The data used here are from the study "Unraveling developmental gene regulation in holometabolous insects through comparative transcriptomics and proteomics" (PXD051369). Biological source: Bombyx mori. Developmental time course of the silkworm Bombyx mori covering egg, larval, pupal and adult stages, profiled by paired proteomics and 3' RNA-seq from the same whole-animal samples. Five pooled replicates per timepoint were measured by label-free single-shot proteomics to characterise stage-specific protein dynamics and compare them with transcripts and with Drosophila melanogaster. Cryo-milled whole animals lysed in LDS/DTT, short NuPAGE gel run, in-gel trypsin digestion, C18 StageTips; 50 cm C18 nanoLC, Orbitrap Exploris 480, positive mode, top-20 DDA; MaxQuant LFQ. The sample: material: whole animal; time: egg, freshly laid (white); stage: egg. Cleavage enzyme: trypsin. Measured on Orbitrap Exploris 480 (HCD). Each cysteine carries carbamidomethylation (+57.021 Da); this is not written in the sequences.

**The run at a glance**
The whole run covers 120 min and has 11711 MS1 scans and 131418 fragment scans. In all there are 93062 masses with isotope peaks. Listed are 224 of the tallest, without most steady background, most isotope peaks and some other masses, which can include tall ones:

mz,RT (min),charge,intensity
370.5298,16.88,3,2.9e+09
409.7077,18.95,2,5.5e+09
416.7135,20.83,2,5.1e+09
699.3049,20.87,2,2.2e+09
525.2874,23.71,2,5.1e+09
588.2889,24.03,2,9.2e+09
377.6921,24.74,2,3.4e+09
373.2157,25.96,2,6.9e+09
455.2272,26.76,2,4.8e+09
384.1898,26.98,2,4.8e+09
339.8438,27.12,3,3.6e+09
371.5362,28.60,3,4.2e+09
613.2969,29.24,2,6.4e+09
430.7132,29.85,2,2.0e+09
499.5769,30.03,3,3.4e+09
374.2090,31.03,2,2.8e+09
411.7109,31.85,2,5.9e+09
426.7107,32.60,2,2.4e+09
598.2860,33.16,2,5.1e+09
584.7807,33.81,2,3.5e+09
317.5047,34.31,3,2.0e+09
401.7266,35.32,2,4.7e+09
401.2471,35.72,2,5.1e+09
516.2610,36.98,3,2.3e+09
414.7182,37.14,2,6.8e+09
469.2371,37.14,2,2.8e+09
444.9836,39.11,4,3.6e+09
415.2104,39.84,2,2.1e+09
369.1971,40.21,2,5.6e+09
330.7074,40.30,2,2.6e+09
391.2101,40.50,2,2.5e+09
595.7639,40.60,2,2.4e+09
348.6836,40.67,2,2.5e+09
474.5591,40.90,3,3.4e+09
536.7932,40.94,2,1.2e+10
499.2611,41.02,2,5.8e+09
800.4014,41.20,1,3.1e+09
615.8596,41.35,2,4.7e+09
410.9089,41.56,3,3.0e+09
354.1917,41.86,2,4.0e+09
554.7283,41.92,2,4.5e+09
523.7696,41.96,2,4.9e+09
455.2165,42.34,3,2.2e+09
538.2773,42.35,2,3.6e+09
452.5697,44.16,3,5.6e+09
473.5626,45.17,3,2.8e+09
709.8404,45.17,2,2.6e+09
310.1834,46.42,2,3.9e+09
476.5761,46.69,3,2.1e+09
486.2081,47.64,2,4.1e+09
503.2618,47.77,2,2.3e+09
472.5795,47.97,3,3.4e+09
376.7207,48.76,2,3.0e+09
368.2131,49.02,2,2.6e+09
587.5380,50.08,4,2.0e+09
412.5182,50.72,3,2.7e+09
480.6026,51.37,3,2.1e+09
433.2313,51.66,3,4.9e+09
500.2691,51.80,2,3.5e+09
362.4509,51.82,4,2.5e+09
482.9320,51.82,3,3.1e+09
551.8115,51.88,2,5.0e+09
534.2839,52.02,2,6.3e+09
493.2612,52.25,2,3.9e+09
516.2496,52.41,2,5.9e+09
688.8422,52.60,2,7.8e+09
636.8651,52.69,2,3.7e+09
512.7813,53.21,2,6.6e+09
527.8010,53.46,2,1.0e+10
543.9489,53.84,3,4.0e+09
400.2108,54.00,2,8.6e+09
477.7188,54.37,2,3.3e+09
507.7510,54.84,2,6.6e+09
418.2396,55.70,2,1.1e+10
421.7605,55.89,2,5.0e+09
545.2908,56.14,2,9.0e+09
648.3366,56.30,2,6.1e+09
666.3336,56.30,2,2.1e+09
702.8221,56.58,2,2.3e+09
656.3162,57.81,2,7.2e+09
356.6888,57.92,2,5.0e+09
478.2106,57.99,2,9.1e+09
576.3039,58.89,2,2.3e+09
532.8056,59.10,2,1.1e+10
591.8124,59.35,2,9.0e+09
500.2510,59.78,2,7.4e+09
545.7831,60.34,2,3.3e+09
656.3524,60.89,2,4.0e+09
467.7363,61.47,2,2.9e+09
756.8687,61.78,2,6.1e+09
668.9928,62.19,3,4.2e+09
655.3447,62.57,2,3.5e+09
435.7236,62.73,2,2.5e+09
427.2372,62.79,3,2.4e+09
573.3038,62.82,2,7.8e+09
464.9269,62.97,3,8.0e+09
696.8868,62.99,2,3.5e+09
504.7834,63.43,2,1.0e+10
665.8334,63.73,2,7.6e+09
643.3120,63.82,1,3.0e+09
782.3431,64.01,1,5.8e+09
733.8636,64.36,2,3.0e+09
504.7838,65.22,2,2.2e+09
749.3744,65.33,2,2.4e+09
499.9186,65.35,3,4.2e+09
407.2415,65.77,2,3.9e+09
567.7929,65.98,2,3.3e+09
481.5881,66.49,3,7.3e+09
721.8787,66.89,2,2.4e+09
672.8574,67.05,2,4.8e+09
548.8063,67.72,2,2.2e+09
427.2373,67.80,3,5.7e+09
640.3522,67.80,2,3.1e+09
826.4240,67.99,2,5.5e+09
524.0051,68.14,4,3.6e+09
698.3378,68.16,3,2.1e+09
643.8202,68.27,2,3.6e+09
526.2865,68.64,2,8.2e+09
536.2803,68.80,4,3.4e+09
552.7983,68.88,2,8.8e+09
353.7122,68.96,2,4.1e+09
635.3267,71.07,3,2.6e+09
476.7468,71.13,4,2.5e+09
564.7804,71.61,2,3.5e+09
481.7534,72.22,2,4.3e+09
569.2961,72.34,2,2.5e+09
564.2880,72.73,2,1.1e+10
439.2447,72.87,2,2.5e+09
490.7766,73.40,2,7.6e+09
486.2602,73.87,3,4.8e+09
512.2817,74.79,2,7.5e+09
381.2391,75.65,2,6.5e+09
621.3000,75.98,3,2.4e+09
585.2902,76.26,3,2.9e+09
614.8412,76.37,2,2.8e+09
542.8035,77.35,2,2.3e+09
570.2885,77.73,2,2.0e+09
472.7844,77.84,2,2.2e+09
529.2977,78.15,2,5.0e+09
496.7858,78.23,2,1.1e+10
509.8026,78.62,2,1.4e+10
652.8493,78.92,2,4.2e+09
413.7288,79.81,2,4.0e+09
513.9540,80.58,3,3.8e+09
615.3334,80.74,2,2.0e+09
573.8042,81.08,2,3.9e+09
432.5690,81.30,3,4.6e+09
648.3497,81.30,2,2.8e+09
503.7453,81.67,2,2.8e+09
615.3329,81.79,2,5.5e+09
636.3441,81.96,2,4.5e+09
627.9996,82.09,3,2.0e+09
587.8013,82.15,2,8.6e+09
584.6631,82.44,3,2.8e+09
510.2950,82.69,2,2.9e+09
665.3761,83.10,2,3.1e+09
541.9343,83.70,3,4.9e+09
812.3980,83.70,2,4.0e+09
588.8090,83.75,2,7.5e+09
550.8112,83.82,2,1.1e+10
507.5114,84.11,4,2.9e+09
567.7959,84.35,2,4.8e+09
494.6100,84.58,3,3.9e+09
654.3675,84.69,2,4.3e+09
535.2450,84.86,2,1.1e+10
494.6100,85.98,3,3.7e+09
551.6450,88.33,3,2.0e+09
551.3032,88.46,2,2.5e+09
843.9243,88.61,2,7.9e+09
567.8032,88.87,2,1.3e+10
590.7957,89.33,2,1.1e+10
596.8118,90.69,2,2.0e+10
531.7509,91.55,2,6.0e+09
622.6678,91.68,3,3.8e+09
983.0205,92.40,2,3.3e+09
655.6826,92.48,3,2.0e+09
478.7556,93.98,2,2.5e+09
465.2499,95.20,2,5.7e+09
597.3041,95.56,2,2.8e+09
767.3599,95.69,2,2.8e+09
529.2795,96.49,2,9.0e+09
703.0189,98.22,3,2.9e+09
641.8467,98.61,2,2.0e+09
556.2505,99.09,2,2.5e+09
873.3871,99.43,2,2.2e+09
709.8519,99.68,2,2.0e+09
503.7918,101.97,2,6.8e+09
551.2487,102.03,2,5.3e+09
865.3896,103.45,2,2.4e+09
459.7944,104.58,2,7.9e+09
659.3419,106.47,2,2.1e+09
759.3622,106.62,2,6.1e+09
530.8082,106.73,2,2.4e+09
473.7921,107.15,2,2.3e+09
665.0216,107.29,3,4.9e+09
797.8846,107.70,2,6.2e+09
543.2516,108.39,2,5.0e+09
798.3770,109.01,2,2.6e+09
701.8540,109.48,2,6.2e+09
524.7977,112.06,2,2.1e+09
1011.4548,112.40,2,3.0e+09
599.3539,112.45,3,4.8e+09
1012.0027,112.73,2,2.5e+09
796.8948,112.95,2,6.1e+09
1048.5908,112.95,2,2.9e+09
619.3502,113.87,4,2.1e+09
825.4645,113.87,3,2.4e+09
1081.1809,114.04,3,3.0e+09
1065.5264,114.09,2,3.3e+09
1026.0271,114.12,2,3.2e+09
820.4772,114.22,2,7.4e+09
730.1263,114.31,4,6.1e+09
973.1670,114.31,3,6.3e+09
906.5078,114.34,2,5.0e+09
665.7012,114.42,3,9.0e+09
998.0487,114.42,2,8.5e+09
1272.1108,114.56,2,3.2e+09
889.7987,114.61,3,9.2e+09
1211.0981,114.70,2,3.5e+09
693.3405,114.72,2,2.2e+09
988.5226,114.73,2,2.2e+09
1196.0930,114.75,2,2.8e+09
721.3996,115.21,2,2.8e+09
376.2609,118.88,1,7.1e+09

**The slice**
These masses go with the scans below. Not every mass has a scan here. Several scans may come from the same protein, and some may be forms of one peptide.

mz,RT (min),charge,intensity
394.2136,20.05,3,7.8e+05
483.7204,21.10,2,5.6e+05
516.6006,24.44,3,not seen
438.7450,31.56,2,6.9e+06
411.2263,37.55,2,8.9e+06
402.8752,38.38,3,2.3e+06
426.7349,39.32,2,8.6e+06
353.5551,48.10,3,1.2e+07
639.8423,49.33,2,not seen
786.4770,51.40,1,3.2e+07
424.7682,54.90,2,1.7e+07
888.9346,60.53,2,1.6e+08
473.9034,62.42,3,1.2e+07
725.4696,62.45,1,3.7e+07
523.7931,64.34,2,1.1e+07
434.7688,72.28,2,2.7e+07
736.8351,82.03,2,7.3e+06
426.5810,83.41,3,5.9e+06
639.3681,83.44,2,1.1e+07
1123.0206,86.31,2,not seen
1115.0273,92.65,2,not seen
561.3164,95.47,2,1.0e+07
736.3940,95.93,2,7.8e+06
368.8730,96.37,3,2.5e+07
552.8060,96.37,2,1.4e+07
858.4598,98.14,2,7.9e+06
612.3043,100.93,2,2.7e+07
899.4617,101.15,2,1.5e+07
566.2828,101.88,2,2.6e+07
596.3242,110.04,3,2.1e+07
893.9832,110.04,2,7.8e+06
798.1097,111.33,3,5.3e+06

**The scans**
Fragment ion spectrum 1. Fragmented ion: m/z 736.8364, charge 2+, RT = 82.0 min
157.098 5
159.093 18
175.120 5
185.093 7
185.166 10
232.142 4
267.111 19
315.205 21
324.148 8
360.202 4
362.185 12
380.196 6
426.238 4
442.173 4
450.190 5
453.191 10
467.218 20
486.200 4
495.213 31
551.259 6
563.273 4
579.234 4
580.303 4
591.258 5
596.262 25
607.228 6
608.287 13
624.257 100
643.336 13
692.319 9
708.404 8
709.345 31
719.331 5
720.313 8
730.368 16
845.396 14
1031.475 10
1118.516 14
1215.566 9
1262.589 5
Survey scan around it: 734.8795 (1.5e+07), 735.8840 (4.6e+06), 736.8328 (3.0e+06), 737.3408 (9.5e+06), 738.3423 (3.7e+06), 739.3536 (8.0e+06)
Peak identities: 175.120 y1, 232.142 y2, 360.202 y4, 643.336 y6, 730.368 y7, 845.396 y8, 1031.475 y9, 1118.516 y10, 1215.566 y11, 608.287 y11 2+, 692.319 y13-H2O 2+, 486.200 PSWD internal, 159.093 imm. W
Best candidate: AGEPSWDSPWGAGR
How sure: high, 99%
Next best: none

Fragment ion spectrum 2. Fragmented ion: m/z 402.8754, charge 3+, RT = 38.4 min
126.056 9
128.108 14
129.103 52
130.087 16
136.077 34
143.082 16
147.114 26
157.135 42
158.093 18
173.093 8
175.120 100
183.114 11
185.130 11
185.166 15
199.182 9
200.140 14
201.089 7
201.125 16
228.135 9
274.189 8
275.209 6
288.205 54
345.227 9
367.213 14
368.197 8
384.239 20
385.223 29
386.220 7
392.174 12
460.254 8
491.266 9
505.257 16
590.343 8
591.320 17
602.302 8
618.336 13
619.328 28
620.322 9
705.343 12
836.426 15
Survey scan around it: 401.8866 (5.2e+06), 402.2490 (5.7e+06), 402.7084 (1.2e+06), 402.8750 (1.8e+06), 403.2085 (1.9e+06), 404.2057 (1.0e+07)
Peak identities: 147.114 y1, 275.209 y2, 836.426 y7, 143.082 b2, 129.103 y1-H2O, 130.087 y1-NH3
Best candidate: AAEVSMEDVKK
How sure: fairly high, 85%
Next best: none

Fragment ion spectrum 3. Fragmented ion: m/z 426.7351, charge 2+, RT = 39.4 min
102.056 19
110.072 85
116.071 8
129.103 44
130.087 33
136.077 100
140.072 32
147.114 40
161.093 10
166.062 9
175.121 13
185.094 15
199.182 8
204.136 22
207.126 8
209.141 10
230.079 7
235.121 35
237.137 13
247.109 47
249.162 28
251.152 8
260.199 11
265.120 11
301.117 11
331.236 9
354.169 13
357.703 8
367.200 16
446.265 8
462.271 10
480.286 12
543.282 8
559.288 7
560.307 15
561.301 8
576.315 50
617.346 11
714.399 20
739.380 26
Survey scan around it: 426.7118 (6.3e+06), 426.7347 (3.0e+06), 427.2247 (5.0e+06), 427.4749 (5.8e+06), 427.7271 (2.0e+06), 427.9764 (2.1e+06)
Peak identities: 175.121 y1, 462.271 y4, 576.315 y5, 739.380 y6, 559.288 y5-NH3, 249.162 a2, 136.077 imm. Y
Best candidate: LYNSLSR
How sure: medium, 80%
Next best: none

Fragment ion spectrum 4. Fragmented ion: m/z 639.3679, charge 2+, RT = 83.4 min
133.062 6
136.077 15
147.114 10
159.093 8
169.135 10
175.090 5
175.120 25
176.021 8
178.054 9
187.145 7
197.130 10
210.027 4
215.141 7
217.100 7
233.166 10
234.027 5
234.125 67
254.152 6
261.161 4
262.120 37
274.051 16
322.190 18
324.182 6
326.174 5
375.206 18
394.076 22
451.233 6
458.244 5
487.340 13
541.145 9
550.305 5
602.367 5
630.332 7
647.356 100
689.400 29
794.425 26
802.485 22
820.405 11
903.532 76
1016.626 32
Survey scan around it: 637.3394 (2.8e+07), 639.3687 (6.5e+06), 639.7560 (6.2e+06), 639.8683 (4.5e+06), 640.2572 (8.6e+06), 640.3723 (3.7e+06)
Peak identities: 175.120 y1, 487.340 y4, 602.367 y5, 689.400 y6, 802.485 y7, 903.532 y8, 1016.626 y9, 262.120 b2, 375.206 b3, 458.244 b4-H2O, 234.125 a2, 187.145 IT-CO internal, 197.130 IT-H2O internal, 215.141 IT internal, 233.166 FI-CO internal, 261.161 FI internal
Best candidate: NFITISDALKR
How sure: high, 99%
Next best: none

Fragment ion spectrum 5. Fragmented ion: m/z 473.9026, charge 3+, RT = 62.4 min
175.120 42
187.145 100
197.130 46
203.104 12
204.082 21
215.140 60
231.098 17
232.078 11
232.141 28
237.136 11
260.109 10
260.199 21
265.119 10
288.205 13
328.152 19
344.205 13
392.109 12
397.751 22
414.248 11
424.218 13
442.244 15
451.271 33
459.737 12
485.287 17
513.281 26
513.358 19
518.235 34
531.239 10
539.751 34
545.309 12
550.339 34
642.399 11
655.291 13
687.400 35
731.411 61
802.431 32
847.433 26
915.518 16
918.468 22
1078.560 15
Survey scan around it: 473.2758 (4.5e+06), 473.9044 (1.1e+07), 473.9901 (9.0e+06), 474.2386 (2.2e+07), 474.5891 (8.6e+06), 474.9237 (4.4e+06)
Peak identities: 175.120 y1, 288.205 y2, 451.271 y3, 550.339 y4, 687.400 y5, 344.205 y5 2+, 847.433 y6, 424.218 y6 2+, 918.468 y7, 459.737 y7 2+, 539.751 y8 2+, 531.239 y8-NH3 2+, 215.140 a2, 392.109 CAC internal
Best candidate: ELVCACHVYLR
How sure: high, 99%
Next best: none
Looks chimeric with: ITEYLCEPLRK, 3+, precursor 474.59. Ions: 513.358 y4, 642.399 y5, 802.431 y6, 915.518 y7

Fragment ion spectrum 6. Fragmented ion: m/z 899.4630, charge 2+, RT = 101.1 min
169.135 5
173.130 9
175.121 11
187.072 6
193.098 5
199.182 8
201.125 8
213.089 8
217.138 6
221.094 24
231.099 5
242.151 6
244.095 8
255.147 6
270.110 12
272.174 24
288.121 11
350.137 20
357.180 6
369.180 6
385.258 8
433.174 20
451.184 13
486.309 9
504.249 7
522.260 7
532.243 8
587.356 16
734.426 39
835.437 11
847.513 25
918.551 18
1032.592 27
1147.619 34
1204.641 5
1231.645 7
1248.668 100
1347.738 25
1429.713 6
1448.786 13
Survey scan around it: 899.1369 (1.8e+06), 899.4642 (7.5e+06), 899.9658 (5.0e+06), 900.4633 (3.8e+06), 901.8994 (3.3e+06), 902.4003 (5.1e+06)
Peak identities: 175.121 y1, 272.174 y2, 385.258 y3, 486.309 y4, 587.356 y5, 734.426 y6, 847.513 y7, 918.551 y8, 1032.592 y9, 1147.619 y10, 1248.668 y11, 1347.738 y12, 1448.786 y13, 221.094 b2, 350.137 b3, 451.184 b4, 255.147 y2-NH3, 1231.645 y11-NH3, 433.174 b4-H2O, 532.243 b5-H2O, 193.098 a2, 173.130 TV-CO internal, 187.072 GE internal, 201.125 TV internal, 213.089 ET-H2O internal, 231.099 ET internal, 270.110 GET-H2O internal, 288.121 GET internal
Best candidate: YGETVTDNAIFTTLPR
How sure: high, 99%
Next best: none

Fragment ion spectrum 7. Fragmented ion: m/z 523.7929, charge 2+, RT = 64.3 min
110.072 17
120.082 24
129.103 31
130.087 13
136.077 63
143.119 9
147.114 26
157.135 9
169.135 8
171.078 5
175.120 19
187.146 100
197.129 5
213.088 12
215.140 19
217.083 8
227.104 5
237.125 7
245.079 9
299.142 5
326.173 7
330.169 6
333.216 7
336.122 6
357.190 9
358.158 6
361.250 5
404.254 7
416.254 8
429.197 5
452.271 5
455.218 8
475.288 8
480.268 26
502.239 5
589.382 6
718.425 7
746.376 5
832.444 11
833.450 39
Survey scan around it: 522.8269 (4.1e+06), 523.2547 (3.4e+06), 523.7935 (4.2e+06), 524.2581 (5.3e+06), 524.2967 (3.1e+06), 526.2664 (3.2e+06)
Peak identities: 147.114 y1, 333.216 y3, 404.254 y4, 475.288 y5, 832.444 y8, 215.140 b2, 330.169 b3, 129.103 y1-H2O, 130.087 y1-NH3, 197.129 b2-H2O, 187.146 a2
Best candidate: TLDEIAASVK
How sure: high, 99%
Next best: none

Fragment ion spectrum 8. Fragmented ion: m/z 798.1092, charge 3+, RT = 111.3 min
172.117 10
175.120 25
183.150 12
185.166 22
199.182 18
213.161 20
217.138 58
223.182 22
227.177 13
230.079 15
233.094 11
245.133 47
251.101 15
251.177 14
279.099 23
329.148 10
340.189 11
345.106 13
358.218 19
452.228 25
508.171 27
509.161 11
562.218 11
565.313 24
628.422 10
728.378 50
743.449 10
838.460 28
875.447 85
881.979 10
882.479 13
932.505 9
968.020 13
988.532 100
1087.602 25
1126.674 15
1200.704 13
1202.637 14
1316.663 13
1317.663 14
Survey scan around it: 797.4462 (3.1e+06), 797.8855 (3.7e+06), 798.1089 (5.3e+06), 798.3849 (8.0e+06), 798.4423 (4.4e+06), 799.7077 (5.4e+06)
Peak identities: 175.120 y1, 628.422 y5, 743.449 y6, 1200.704 y10, 838.460 y14 2+, 881.979 y15 2+, 932.505 y16 2+, 968.020 y17 2+, 245.133 b2, 358.218 b3, 217.138 a2, 882.479 y15 2+ 13C
Best candidate: MIIVATSPYSQSELKDILNIR at M+1
How sure: high, 99%
Next best: none

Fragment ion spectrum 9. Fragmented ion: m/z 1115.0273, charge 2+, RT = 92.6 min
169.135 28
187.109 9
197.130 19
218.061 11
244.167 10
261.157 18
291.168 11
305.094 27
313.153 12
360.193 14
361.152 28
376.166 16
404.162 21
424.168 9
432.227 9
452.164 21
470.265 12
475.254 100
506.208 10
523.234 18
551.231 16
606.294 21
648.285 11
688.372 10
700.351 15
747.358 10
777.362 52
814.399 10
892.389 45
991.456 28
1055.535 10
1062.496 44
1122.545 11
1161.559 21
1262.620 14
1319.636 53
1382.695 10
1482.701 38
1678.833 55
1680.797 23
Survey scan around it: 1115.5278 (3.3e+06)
Peak identities: 291.168 y3, 475.254 y5, 606.294 y6, 777.362 y8, 892.389 y9, 991.456 y10, 1062.496 y11, 1161.559 y12, 1262.620 y13, 1319.636 y14, 1482.701 y15, 1678.833 y17, 187.109 b2, 404.162 b4, 551.231 b5, 648.285 b6, 747.358 b7, 360.193 y4-H2O, 523.234 y11-NH3 2+, 376.166 a4, 169.135 PV-CO internal, 197.130 PV internal, 218.061 GC internal, 305.094 SGC internal, 452.164 SGCF internal
Best candidate: VSGCFPVYGTVAVDGNMPSSGK
How sure: high, 99%
Next best: none

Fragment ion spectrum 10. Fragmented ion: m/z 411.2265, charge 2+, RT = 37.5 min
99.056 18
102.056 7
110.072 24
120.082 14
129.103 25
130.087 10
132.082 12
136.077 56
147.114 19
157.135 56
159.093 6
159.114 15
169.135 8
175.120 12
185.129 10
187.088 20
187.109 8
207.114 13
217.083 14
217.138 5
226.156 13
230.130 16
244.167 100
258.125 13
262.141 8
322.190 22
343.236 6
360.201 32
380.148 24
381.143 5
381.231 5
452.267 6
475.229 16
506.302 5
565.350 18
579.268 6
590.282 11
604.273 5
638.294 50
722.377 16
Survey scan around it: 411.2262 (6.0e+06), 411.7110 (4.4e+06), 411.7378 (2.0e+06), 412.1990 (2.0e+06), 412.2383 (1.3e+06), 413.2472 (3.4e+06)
Peak identities: 147.114 y1, 244.167 y2, 343.236 y3, 506.302 y4, 722.377 y6, 187.109 b2, 129.103 y1-H2O, 130.087 y1-NH3, 226.156 y2-H2O, 159.114 a2, 380.148 SEY internal, 102.056 imm. E, 136.077 imm. Y
Best candidate: VSEYVPK
How sure: high, 99%
Next best: none

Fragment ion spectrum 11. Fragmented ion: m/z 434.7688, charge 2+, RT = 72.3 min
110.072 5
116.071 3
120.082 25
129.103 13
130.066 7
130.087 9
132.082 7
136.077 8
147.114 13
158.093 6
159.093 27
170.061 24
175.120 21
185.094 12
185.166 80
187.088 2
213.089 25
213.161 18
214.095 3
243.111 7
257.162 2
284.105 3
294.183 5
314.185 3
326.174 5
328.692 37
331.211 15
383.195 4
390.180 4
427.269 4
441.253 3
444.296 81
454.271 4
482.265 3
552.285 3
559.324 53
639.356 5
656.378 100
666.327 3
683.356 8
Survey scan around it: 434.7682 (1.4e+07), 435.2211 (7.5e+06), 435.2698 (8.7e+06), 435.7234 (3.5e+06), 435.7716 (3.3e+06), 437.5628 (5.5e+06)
Peak identities: 175.120 y1, 331.211 y3, 444.296 y4, 559.324 y5, 656.378 y6, 328.692 y6 2+, 213.161 b2, 158.093 y1-NH3, 257.162 y2-NH3, 314.185 y3-NH3, 427.269 y4-NH3, 639.356 y6-NH3, 185.166 a2, 185.094 PD-CO internal, 213.089 PD internal, 326.174 LPD internal, 383.195 PDLG internal, 482.265 PDLGV internal
Best candidate: VLPDLGVR
How sure: high, 99%
Next best: none

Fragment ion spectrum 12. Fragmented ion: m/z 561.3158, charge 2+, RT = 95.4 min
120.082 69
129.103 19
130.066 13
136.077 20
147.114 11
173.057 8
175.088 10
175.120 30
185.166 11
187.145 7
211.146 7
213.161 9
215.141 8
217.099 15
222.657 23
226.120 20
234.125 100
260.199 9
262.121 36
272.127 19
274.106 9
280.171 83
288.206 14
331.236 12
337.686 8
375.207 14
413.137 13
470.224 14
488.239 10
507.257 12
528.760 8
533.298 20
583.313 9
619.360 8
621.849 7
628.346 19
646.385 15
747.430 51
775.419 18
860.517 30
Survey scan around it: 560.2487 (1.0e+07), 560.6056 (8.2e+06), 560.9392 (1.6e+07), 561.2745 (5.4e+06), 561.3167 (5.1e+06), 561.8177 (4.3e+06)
Against scan 4, this peptide measures about 156.10 Da lighter. Shared peaks include that scan's b2 and b3. Shifted by that mass: scan 4's y4 to 331.236 (y3 here), y6 to 533.298 (y5 here), y7 to 646.385 (y6 here), y8 to 747.430 (y7 here), y9 to 860.517 (y8 here).
Peak identities: 147.114 y1, 260.199 y2, 331.236 y3, 533.298 y5, 646.385 y6, 747.430 y7, 860.517 y8, 262.121 b2, 375.207 b3, 129.103 y1-H2O, 234.125 a2, 187.145 IT-CO internal, 215.141 IT internal, 274.106 SDA internal, 120.082 imm. F
Best candidate: NFITISDALK
How sure: high, 99%
Next best: none

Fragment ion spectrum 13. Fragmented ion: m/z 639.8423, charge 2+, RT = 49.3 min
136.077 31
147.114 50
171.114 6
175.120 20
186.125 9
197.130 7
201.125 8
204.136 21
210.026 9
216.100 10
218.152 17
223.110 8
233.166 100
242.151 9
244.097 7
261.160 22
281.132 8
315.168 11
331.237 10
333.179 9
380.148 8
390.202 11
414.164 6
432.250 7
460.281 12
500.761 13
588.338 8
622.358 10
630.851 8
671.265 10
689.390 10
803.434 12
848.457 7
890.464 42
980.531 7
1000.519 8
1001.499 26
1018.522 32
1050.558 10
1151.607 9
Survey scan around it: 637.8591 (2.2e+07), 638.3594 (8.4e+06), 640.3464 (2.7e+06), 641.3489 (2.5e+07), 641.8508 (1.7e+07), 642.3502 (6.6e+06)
Peak identities: 147.114 y1, 218.152 y2, 331.237 y3, 460.281 y4, 588.338 y5, 689.390 y6, 803.434 y7, 890.464 y8, 1018.522 y9, 261.160 b2, 201.125 y2-NH3, 1000.519 y9-H2O, 1001.499 y9-NH3, 500.761 y9-H2O 2+, 233.166 a2, 216.100 QS internal, 242.151 IQ internal
Best candidate: FIQSNTQELAK
How sure: high, 99%
Next best: none

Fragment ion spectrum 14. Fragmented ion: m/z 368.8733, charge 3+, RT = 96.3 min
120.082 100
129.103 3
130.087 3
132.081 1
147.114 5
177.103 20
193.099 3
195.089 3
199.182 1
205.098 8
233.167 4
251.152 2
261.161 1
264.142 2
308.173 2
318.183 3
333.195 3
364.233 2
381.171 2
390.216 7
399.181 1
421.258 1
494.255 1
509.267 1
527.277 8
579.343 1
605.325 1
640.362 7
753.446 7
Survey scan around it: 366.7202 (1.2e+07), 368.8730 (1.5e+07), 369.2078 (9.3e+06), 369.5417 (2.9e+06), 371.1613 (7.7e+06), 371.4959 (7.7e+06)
Peak identities: 147.114 y1, 333.195 y2, 390.216 y3, 527.277 y4, 264.142 y4 2+, 640.362 y5, 753.446 y6, 205.098 b2, 129.103 y1-H2O, 130.087 y1-NH3, 509.267 y4-H2O, 177.103 a2, 195.089 HG internal, 233.167 FL-CO internal, 251.152 LH internal, 261.161 FL internal, 308.173 LHG internal, 318.183 GFL internal, 381.171 HGW internal, 421.258 LLHG internal, 494.255 LHGW internal, 120.082 imm. F
Best candidate: FGFLLHGWK
How sure: high, 99%
Next best: none

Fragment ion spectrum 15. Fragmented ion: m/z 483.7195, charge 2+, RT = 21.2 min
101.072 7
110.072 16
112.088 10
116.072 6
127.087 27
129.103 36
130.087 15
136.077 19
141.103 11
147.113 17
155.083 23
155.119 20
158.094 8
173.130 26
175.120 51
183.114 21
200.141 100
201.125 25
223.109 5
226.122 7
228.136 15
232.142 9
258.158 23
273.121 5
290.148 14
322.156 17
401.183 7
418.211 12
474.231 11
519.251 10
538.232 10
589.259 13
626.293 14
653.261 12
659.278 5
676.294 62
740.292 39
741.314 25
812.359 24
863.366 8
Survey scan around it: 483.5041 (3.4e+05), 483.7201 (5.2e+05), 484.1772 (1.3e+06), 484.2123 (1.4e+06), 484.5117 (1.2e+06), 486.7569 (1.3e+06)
Peak identities: 175.120 y1, 626.293 y5, 741.314 y6, 812.359 y7, 155.083 b2, 226.122 b3, 158.094 y1-NH3, 127.087 a2, 112.088 imm. R-NH3, 136.077 imm. Y
Best candidate: GPADNSSYR
How sure: high, 99%
Next best: none

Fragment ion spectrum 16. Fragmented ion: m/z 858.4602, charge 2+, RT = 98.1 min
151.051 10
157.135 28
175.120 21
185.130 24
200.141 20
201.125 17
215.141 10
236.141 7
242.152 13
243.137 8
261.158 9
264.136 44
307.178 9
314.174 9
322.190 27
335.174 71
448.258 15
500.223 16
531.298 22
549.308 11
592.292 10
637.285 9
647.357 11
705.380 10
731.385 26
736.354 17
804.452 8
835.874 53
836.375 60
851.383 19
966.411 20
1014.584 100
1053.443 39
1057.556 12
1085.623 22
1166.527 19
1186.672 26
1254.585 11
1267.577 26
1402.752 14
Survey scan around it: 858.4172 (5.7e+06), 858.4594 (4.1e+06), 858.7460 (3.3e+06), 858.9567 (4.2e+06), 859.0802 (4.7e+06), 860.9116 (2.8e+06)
Peak identities: 175.120 y1, 592.292 y5, 705.380 y6, 804.452 y7, 1014.584 y9, 1085.623 y10, 1186.672 y11, 1402.752 y13, 185.130 b2, 314.174 b3, 157.135 a2
Best candidate: ALESETAPIVIMATNR
How sure: high, 99%
Next best: none

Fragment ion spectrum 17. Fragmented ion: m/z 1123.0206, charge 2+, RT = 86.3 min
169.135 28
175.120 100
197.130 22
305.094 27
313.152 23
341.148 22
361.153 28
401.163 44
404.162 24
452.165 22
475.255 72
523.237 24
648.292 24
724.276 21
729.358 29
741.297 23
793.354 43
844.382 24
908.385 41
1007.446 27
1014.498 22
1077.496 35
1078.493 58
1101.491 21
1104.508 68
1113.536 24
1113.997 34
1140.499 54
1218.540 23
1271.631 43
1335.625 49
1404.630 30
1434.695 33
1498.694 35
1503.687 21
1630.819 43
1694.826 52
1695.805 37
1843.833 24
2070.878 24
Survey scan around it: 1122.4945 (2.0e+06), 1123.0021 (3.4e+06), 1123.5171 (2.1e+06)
Against scan 9, the neutral mass is about 15.99 Da heavier. The peaks in common include scan 9's b4, b6 and y5. Shifted by that mass: scan 9's y8 to 793.354, y9 to 908.385, y10 to 1007.446, y11 to 1078.493, y14 to 1335.625.
Peak identities: 475.255 y5, 793.354 y8, 908.385 y9, 1007.446 y10, 1078.493 y11, 1335.625 y14, 1498.694 y15, 1694.826 y17, 404.162 b4, 648.292 b6, 729.358 y8-CH4SO, 844.382 y9-CH4SO, 1014.498 y11-CH4SO, 1271.631 y14-CH4SO, 1630.819 y17-CH4SO, 1434.695 b14-H2O, 305.094 SGC internal, 452.165 SGCF internal
Best candidate: VSGCFPVYGTVAVDGNM[Oxidation]PSSGK
How sure: fairly high, 90%
Next best: none

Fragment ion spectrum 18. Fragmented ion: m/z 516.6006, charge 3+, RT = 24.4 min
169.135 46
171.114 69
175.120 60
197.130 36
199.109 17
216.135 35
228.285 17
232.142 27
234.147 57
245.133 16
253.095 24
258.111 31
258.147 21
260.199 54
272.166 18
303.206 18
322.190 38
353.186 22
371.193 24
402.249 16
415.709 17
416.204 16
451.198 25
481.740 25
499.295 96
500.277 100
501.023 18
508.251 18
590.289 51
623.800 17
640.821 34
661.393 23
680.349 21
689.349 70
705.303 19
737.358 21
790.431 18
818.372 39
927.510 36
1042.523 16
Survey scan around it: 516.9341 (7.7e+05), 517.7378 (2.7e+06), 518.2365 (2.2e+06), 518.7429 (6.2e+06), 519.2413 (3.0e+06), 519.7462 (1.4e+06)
Peak identities: 234.147 y2, 661.393 y6, 790.431 y7, 927.510 y8, 1042.523 y9, 590.289 y10 2+, 640.821 y11 2+, 689.349 y12 2+, 171.114 b2, 216.135 y2-H2O, 322.190 y6-H2O 2+, 680.349 y12-H2O 2+, 451.198 PTHD internal
Best candidate: GLPTHDHEGKELSK
How sure: high, 99%
Next best: none

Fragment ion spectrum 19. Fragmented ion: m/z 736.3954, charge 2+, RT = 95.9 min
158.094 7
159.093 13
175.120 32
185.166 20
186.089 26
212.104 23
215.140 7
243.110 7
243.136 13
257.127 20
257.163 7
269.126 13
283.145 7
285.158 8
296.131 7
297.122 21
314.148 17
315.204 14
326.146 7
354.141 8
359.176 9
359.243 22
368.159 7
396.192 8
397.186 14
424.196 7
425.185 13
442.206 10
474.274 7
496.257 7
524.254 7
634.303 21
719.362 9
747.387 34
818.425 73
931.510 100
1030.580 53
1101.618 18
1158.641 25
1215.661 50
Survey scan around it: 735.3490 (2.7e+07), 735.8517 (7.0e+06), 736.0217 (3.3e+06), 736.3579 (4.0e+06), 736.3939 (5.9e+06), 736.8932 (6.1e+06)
Peak identities: 175.120 y1, 359.243 y3, 474.274 y4, 634.303 y5, 747.387 y6, 818.425 y7, 931.510 y8, 1030.580 y9, 1101.618 y10, 1158.641 y11, 1215.661 y12, 257.127 b3, 314.148 b4, 442.206 b6, 158.094 y1-NH3, 297.122 b4-NH3, 354.141 b5-NH3, 424.196 b6-H2O, 425.185 b6-NH3, 524.254 b7-NH3, 186.089 GQ internal, 243.110 GQG internal, 285.158 GGAV internal
Best candidate: AGQGGAVLALCDALR
How sure: high, 99%
Next best: none

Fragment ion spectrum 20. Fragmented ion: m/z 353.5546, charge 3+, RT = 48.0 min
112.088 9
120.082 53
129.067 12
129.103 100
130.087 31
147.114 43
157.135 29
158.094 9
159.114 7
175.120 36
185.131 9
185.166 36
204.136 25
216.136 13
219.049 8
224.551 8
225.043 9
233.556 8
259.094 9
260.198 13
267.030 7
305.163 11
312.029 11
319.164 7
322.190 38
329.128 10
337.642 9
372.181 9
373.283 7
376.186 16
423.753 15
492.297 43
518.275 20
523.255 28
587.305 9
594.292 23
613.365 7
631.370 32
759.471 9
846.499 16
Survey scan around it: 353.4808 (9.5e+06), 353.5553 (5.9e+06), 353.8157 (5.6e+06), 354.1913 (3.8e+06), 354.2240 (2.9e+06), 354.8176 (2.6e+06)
Peak identities: 147.114 y1, 260.198 y2, 373.283 y3, 631.370 y5, 759.471 y6, 846.499 y7, 423.753 y7 2+, 129.103 y1-H2O, 130.087 y1-NH3, 613.365 y5-H2O, 185.166 a2, 372.181 EEL internal
Best candidate: LVSKEELLK
How sure: high, 99%
Next best: none
Looks chimeric with: LAFGDGK, 2+, precursor 354.19. Ions: 185.131 b2, 204.136 y2, 319.164 y3, 376.186 y4, 523.255 y5, 594.292 y6

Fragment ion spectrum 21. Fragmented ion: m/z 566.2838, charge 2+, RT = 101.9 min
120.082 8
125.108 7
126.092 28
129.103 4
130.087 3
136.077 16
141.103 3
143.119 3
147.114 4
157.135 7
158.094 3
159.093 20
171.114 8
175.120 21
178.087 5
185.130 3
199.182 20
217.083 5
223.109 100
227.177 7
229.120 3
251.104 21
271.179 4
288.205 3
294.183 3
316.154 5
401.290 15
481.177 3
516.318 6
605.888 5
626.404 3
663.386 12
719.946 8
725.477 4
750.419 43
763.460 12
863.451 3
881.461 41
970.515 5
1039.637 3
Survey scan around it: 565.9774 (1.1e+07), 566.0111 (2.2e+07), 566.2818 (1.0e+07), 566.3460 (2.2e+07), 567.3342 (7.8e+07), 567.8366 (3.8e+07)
Peak identities: 175.120 y1, 288.205 y2, 401.290 y3, 516.318 y4, 663.386 y5, 750.419 y6, 881.461 y7, 251.104 b2, 158.094 y1-NH3, 271.179 y2-NH3, 863.451 y7-H2O, 223.109 a2, 199.182 IL-CO internal, 227.177 IL internal, 229.120 DI internal, 481.177 MSFD internal, 120.082 imm. F, 136.077 imm. Y
Best candidate: SYMSFDILR
How sure: high, 99%
Next best: none

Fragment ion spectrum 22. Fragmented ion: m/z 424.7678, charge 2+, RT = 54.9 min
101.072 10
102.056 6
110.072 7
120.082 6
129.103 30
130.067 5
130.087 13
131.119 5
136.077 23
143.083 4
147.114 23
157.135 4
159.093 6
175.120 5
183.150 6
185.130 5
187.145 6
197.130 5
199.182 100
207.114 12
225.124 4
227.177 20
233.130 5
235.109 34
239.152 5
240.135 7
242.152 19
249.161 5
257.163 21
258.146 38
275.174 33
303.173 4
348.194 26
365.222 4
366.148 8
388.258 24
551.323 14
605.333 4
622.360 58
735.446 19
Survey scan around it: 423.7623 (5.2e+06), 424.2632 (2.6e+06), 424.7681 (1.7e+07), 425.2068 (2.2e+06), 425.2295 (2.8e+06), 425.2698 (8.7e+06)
Peak identities: 147.114 y1, 275.174 y2, 388.258 y3, 551.323 y4, 622.360 y5, 735.446 y6, 227.177 b2, 129.103 y1-H2O, 130.087 y1-NH3, 257.163 y2-H2O, 258.146 y2-NH3, 605.333 y5-NH3, 303.173 y5-NH3 2+, 199.182 a2, 157.135 IA-CO internal, 185.130 IA internal, 207.114 AY-CO internal, 235.109 AY internal, 242.152 IQ internal, 348.194 IAY internal, 101.072 imm. Q, 136.077 imm. Y
Best candidate: IIAYIQK
How sure: high, 99%
Next best: none

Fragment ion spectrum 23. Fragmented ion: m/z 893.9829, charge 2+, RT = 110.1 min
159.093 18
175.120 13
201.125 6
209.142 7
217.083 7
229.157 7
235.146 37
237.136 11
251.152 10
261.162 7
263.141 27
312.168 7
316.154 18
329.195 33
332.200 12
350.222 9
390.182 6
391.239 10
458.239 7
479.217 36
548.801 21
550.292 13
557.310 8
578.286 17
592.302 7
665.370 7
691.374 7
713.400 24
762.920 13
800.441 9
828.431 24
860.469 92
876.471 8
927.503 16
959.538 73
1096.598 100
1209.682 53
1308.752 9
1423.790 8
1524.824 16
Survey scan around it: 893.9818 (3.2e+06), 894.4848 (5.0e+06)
Peak identities: 175.120 y1, 329.195 y3, 458.239 y4, 557.310 y5, 713.400 y7, 860.469 y8, 959.538 y9, 1096.598 y10, 548.801 y10 2+, 1209.682 y11, 1308.752 y12, 1423.790 y13, 1524.824 y14, 762.920 y14 2+, 263.141 b2, 479.217 b4, 578.286 b5, 691.374 b6, 828.431 b7, 927.503 b8, 665.370 b12 2+, 312.168 y3-NH3, 235.146 a2, 550.292 a5, 800.441 a7, 201.125 VT internal, 209.142 HV-CO internal, 217.083 TD internal, 237.136 HV internal, 251.152 LH internal, 316.154 VTD internal, 350.222 VLH internal
Best candidate: YVTDVLHVFGVVEGPR
How sure: high, 99%
Next best: none

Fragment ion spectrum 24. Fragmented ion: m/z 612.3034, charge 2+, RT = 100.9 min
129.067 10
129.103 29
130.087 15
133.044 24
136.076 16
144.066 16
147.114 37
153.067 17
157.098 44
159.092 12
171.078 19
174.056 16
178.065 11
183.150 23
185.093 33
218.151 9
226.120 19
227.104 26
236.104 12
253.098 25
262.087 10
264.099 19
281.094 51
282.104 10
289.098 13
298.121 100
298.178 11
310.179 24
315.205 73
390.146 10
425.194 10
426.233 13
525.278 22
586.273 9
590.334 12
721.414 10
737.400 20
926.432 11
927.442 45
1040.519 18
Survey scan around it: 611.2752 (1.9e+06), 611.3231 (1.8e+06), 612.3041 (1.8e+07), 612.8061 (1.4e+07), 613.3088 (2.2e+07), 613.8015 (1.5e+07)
Peak identities: 147.114 y1, 310.179 y2, 926.432 y7, 185.093 b2, 298.178 b3, 129.103 y1-H2O, 130.087 y1-NH3, 157.098 a2, 136.076 imm. Y, 159.092 imm. W
Best candidate: SPISDWLDYK
How sure: fairly high, 90%
Next best: none

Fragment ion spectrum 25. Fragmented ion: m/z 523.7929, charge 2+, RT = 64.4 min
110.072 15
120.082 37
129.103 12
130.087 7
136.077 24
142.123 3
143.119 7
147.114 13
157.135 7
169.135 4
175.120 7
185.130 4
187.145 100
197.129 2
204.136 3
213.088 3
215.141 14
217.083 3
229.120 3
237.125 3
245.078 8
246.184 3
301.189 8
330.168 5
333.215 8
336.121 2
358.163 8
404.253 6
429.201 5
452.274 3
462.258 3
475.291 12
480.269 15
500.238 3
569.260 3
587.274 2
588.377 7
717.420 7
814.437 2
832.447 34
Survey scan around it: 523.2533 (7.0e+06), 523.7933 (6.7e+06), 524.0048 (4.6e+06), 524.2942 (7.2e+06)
Same precursor as scan 7 and at about the same time. Shared peaks include that scan's b2, b3, y1, y3, y4, y5 and y8.
Peak identities: 147.114 y1, 246.184 y2, 333.215 y3, 404.253 y4, 475.291 y5, 588.377 y6, 717.420 y7, 832.447 y8, 215.141 b2, 330.168 b3, 129.103 y1-H2O, 130.087 y1-NH3, 814.437 y8-H2O, 197.129 b2-H2O, 187.145 a2, 157.135 IA-CO internal, 185.130 IA internal, 217.083 DE-CO internal, 229.120 LD internal, 245.078 DE internal, 358.163 LDE internal, 429.201 DEIA internal
Best candidate: TLDEIAASVK
How sure: high, 99%
Next best: none

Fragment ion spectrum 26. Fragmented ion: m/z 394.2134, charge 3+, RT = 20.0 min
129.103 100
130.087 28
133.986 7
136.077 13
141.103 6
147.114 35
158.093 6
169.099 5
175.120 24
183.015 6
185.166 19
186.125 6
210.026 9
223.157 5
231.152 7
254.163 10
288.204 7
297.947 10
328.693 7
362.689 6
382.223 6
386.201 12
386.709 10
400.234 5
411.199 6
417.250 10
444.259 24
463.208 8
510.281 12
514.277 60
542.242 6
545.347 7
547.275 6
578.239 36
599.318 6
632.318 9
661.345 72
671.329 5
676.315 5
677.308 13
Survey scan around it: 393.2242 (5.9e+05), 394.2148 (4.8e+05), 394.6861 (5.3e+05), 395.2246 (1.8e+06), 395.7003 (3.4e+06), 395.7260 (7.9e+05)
Peak identities: 175.120 y1, 444.259 y4, 254.163 b2, 382.223 b3, 510.281 b4, 158.093 y1-NH3
Best candidate: RPQQPEPATR at M+1
How sure: medium, 70%
Next best: none

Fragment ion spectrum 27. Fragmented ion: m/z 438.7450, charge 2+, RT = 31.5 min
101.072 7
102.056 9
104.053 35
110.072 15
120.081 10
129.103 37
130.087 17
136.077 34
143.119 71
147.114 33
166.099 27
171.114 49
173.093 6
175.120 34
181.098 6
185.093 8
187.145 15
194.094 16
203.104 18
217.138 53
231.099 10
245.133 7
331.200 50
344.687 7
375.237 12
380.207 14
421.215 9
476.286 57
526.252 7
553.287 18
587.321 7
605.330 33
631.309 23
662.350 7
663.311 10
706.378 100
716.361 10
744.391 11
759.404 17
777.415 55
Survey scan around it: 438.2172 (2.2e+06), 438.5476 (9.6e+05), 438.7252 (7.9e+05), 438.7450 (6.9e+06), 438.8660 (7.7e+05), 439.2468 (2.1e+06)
Peak identities: 175.120 y1, 375.237 y3, 476.286 y4, 605.330 y5, 706.378 y6, 777.415 y7, 171.114 b2, 587.321 y5-H2O, 344.687 y6-H2O 2+, 759.404 y7-H2O, 380.207 y7-H2O 2+, 143.119 a2, 173.093 AT internal, 203.104 TE-CO internal, 231.099 TE internal, 102.056 imm. E
Best candidate: VATETSLR
How sure: high, 99%
Next best: none

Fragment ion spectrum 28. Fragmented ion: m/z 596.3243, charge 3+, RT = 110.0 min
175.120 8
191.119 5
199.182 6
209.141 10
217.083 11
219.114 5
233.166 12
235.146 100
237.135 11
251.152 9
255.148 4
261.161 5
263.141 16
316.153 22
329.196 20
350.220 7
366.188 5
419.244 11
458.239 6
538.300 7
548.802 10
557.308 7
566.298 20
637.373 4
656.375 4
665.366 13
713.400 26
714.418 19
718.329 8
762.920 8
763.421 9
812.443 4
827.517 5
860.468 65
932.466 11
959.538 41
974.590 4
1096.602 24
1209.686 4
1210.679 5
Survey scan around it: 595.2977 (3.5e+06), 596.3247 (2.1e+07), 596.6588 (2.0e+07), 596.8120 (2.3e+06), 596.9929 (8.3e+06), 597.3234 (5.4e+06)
Same neutral mass as scan 23, at another charge and at about the same time. Recurring here: that scan's y5, y7, y8, y9, y10, y10 2+, y11 and y14 2+.
Peak identities: 175.120 y1, 329.196 y3, 458.239 y4, 557.308 y5, 656.375 y6, 713.400 y7, 860.468 y8, 959.538 y9, 1096.602 y10, 548.802 y10 2+, 1209.686 y11, 762.920 y14 2+, 263.141 b2, 566.298 b10 2+, 665.366 b12 2+, 255.148 y2-NH3, 235.146 a2, 209.141 HV-CO internal, 217.083 TD internal, 237.135 HV internal, 251.152 LH internal, 316.153 VTD internal, 350.220 VLH internal, 763.421 y14 2+ 13C, 1210.679 y11 13C
Best candidate: YVTDVLHVFGVVEGPR
How sure: high, 99%
Next best: none

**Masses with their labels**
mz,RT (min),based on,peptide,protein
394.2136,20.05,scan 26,RPQQPEPATR at M+1 (uncertain),"Serrate RNA effector molecule homolog (A0A8R2QSQ1), if the peptide is right"
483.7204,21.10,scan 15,GPADNSSYR,Serrate RNA effector molecule homolog (A0A8R2QSQ1)
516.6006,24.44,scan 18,GLPTHDHEGKELSK,"Cysteine--tRNA ligase, cytoplasmic (A0A8R1WHT1)"
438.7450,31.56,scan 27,VATETSLR,RuvB-like helicase (A0A8R2AI03)
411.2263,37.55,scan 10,VSEYVPK,"Cysteine--tRNA ligase, cytoplasmic (A0A8R1WHT1)"
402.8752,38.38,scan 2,AAEVSMEDVKK,RuvB-like helicase (A0A8R2AI03)
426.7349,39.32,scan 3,LYNSLSR (uncertain),"Cysteine--tRNA ligase, cytoplasmic (A0A8R1WHT1), if the peptide is right"
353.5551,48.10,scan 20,LVSKEELLK,"Cysteine--tRNA ligase, cytoplasmic (A0A8R1WHT1)"
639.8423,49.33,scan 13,FIQSNTQELAK,Serrate RNA effector molecule homolog (A0A8R2QSQ1)
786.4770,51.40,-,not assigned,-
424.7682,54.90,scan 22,IIAYIQK,"Cysteine--tRNA ligase, cytoplasmic (A0A8R1WHT1)"
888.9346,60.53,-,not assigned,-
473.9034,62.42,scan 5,ELVCACHVYLR,"Cysteine--tRNA ligase, cytoplasmic (A0A8R1WHT1)"
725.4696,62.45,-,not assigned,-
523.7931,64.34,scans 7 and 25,TLDEIAASVK,"Cysteine--tRNA ligase, cytoplasmic (A0A8R1WHT1)"
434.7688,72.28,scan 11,VLPDLGVR,"Cysteine--tRNA ligase, cytoplasmic (A0A8R1WHT1)"
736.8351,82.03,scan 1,AGEPSWDSPWGAGR,"Cysteine--tRNA ligase, cytoplasmic (A0A8R1WHT1)"
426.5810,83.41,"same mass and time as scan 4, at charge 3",NFITISDALKR,"Cysteine--tRNA ligase, cytoplasmic (A0A8R1WHT1)"
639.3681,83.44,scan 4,NFITISDALKR,"Cysteine--tRNA ligase, cytoplasmic (A0A8R1WHT1)"
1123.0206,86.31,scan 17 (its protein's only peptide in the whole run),VSGCFPVYGTVAVDGNM[Oxidation]PSSGK,Chorion class A (H9JJD2) (rests on one peptide)
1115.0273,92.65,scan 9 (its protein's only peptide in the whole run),VSGCFPVYGTVAVDGNMPSSGK,Chorion class A (H9JJD2) (rests on one peptide)
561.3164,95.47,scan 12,NFITISDALK,"Cysteine--tRNA ligase, cytoplasmic (A0A8R1WHT1)"
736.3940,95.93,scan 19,AGQGGAVLALCDALR,"Cysteine--tRNA ligase, cytoplasmic (A0A8R1WHT1)"
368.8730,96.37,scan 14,FGFLLHGWK,"Cysteine--tRNA ligase, cytoplasmic (A0A8R1WHT1)"
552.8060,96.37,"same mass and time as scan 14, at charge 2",FGFLLHGWK,"Cysteine--tRNA ligase, cytoplasmic (A0A8R1WHT1)"
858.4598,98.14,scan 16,ALESETAPIVIMATNR,RuvB-like helicase (A0A8R2AI03)
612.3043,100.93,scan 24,SPISDWLDYK,"Cysteine--tRNA ligase, cytoplasmic (A0A8R1WHT1)"
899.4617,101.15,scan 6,YGETVTDNAIFTTLPR,"Cysteine--tRNA ligase, cytoplasmic (A0A8R1WHT1)"
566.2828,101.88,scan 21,SYMSFDILR,"Cysteine--tRNA ligase, cytoplasmic (A0A8R1WHT1)"
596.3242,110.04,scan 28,YVTDVLHVFGVVEGPR,"Cysteine--tRNA ligase, cytoplasmic (A0A8R1WHT1)"
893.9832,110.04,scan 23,YVTDVLHVFGVVEGPR,"Cysteine--tRNA ligase, cytoplasmic (A0A8R1WHT1)"
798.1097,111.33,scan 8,MIIVATSPYSQSELKDILNIR at M+1,RuvB-like helicase (A0A8R2AI03)

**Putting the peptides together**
- Scans 1, 4, 5, 6, 7, 10, 11, 12, 14, 18, 19, 20, 21, 22, 23, 24, 25 and 28: 16 peptides of Cysteine--tRNA ligase, cytoplasmic (A0A8R1WHT1). These scans cover residues 62-70, 147-156, 183-208, 232-245, 316-329, 401-411, 419-427, 507-517, 533-548, 587-601, 604-611, 623-631 and 683-696 of its 723 residues. Scan 3 may belong here too.
- Scans 2, 8, 16 and 27: 4 peptides of RuvB-like helicase (A0A8R2AI03). These scans cover residues 314-329, 353-373, 392-399 and 417-427 of its 467 residues.
- Scans 13 and 15: 2 peptides of Serrate RNA effector molecule homolog (A0A8R2QSQ1). These scans cover residues 21-29 and 747-757 of its 889 residues. Scan 26 may belong here too.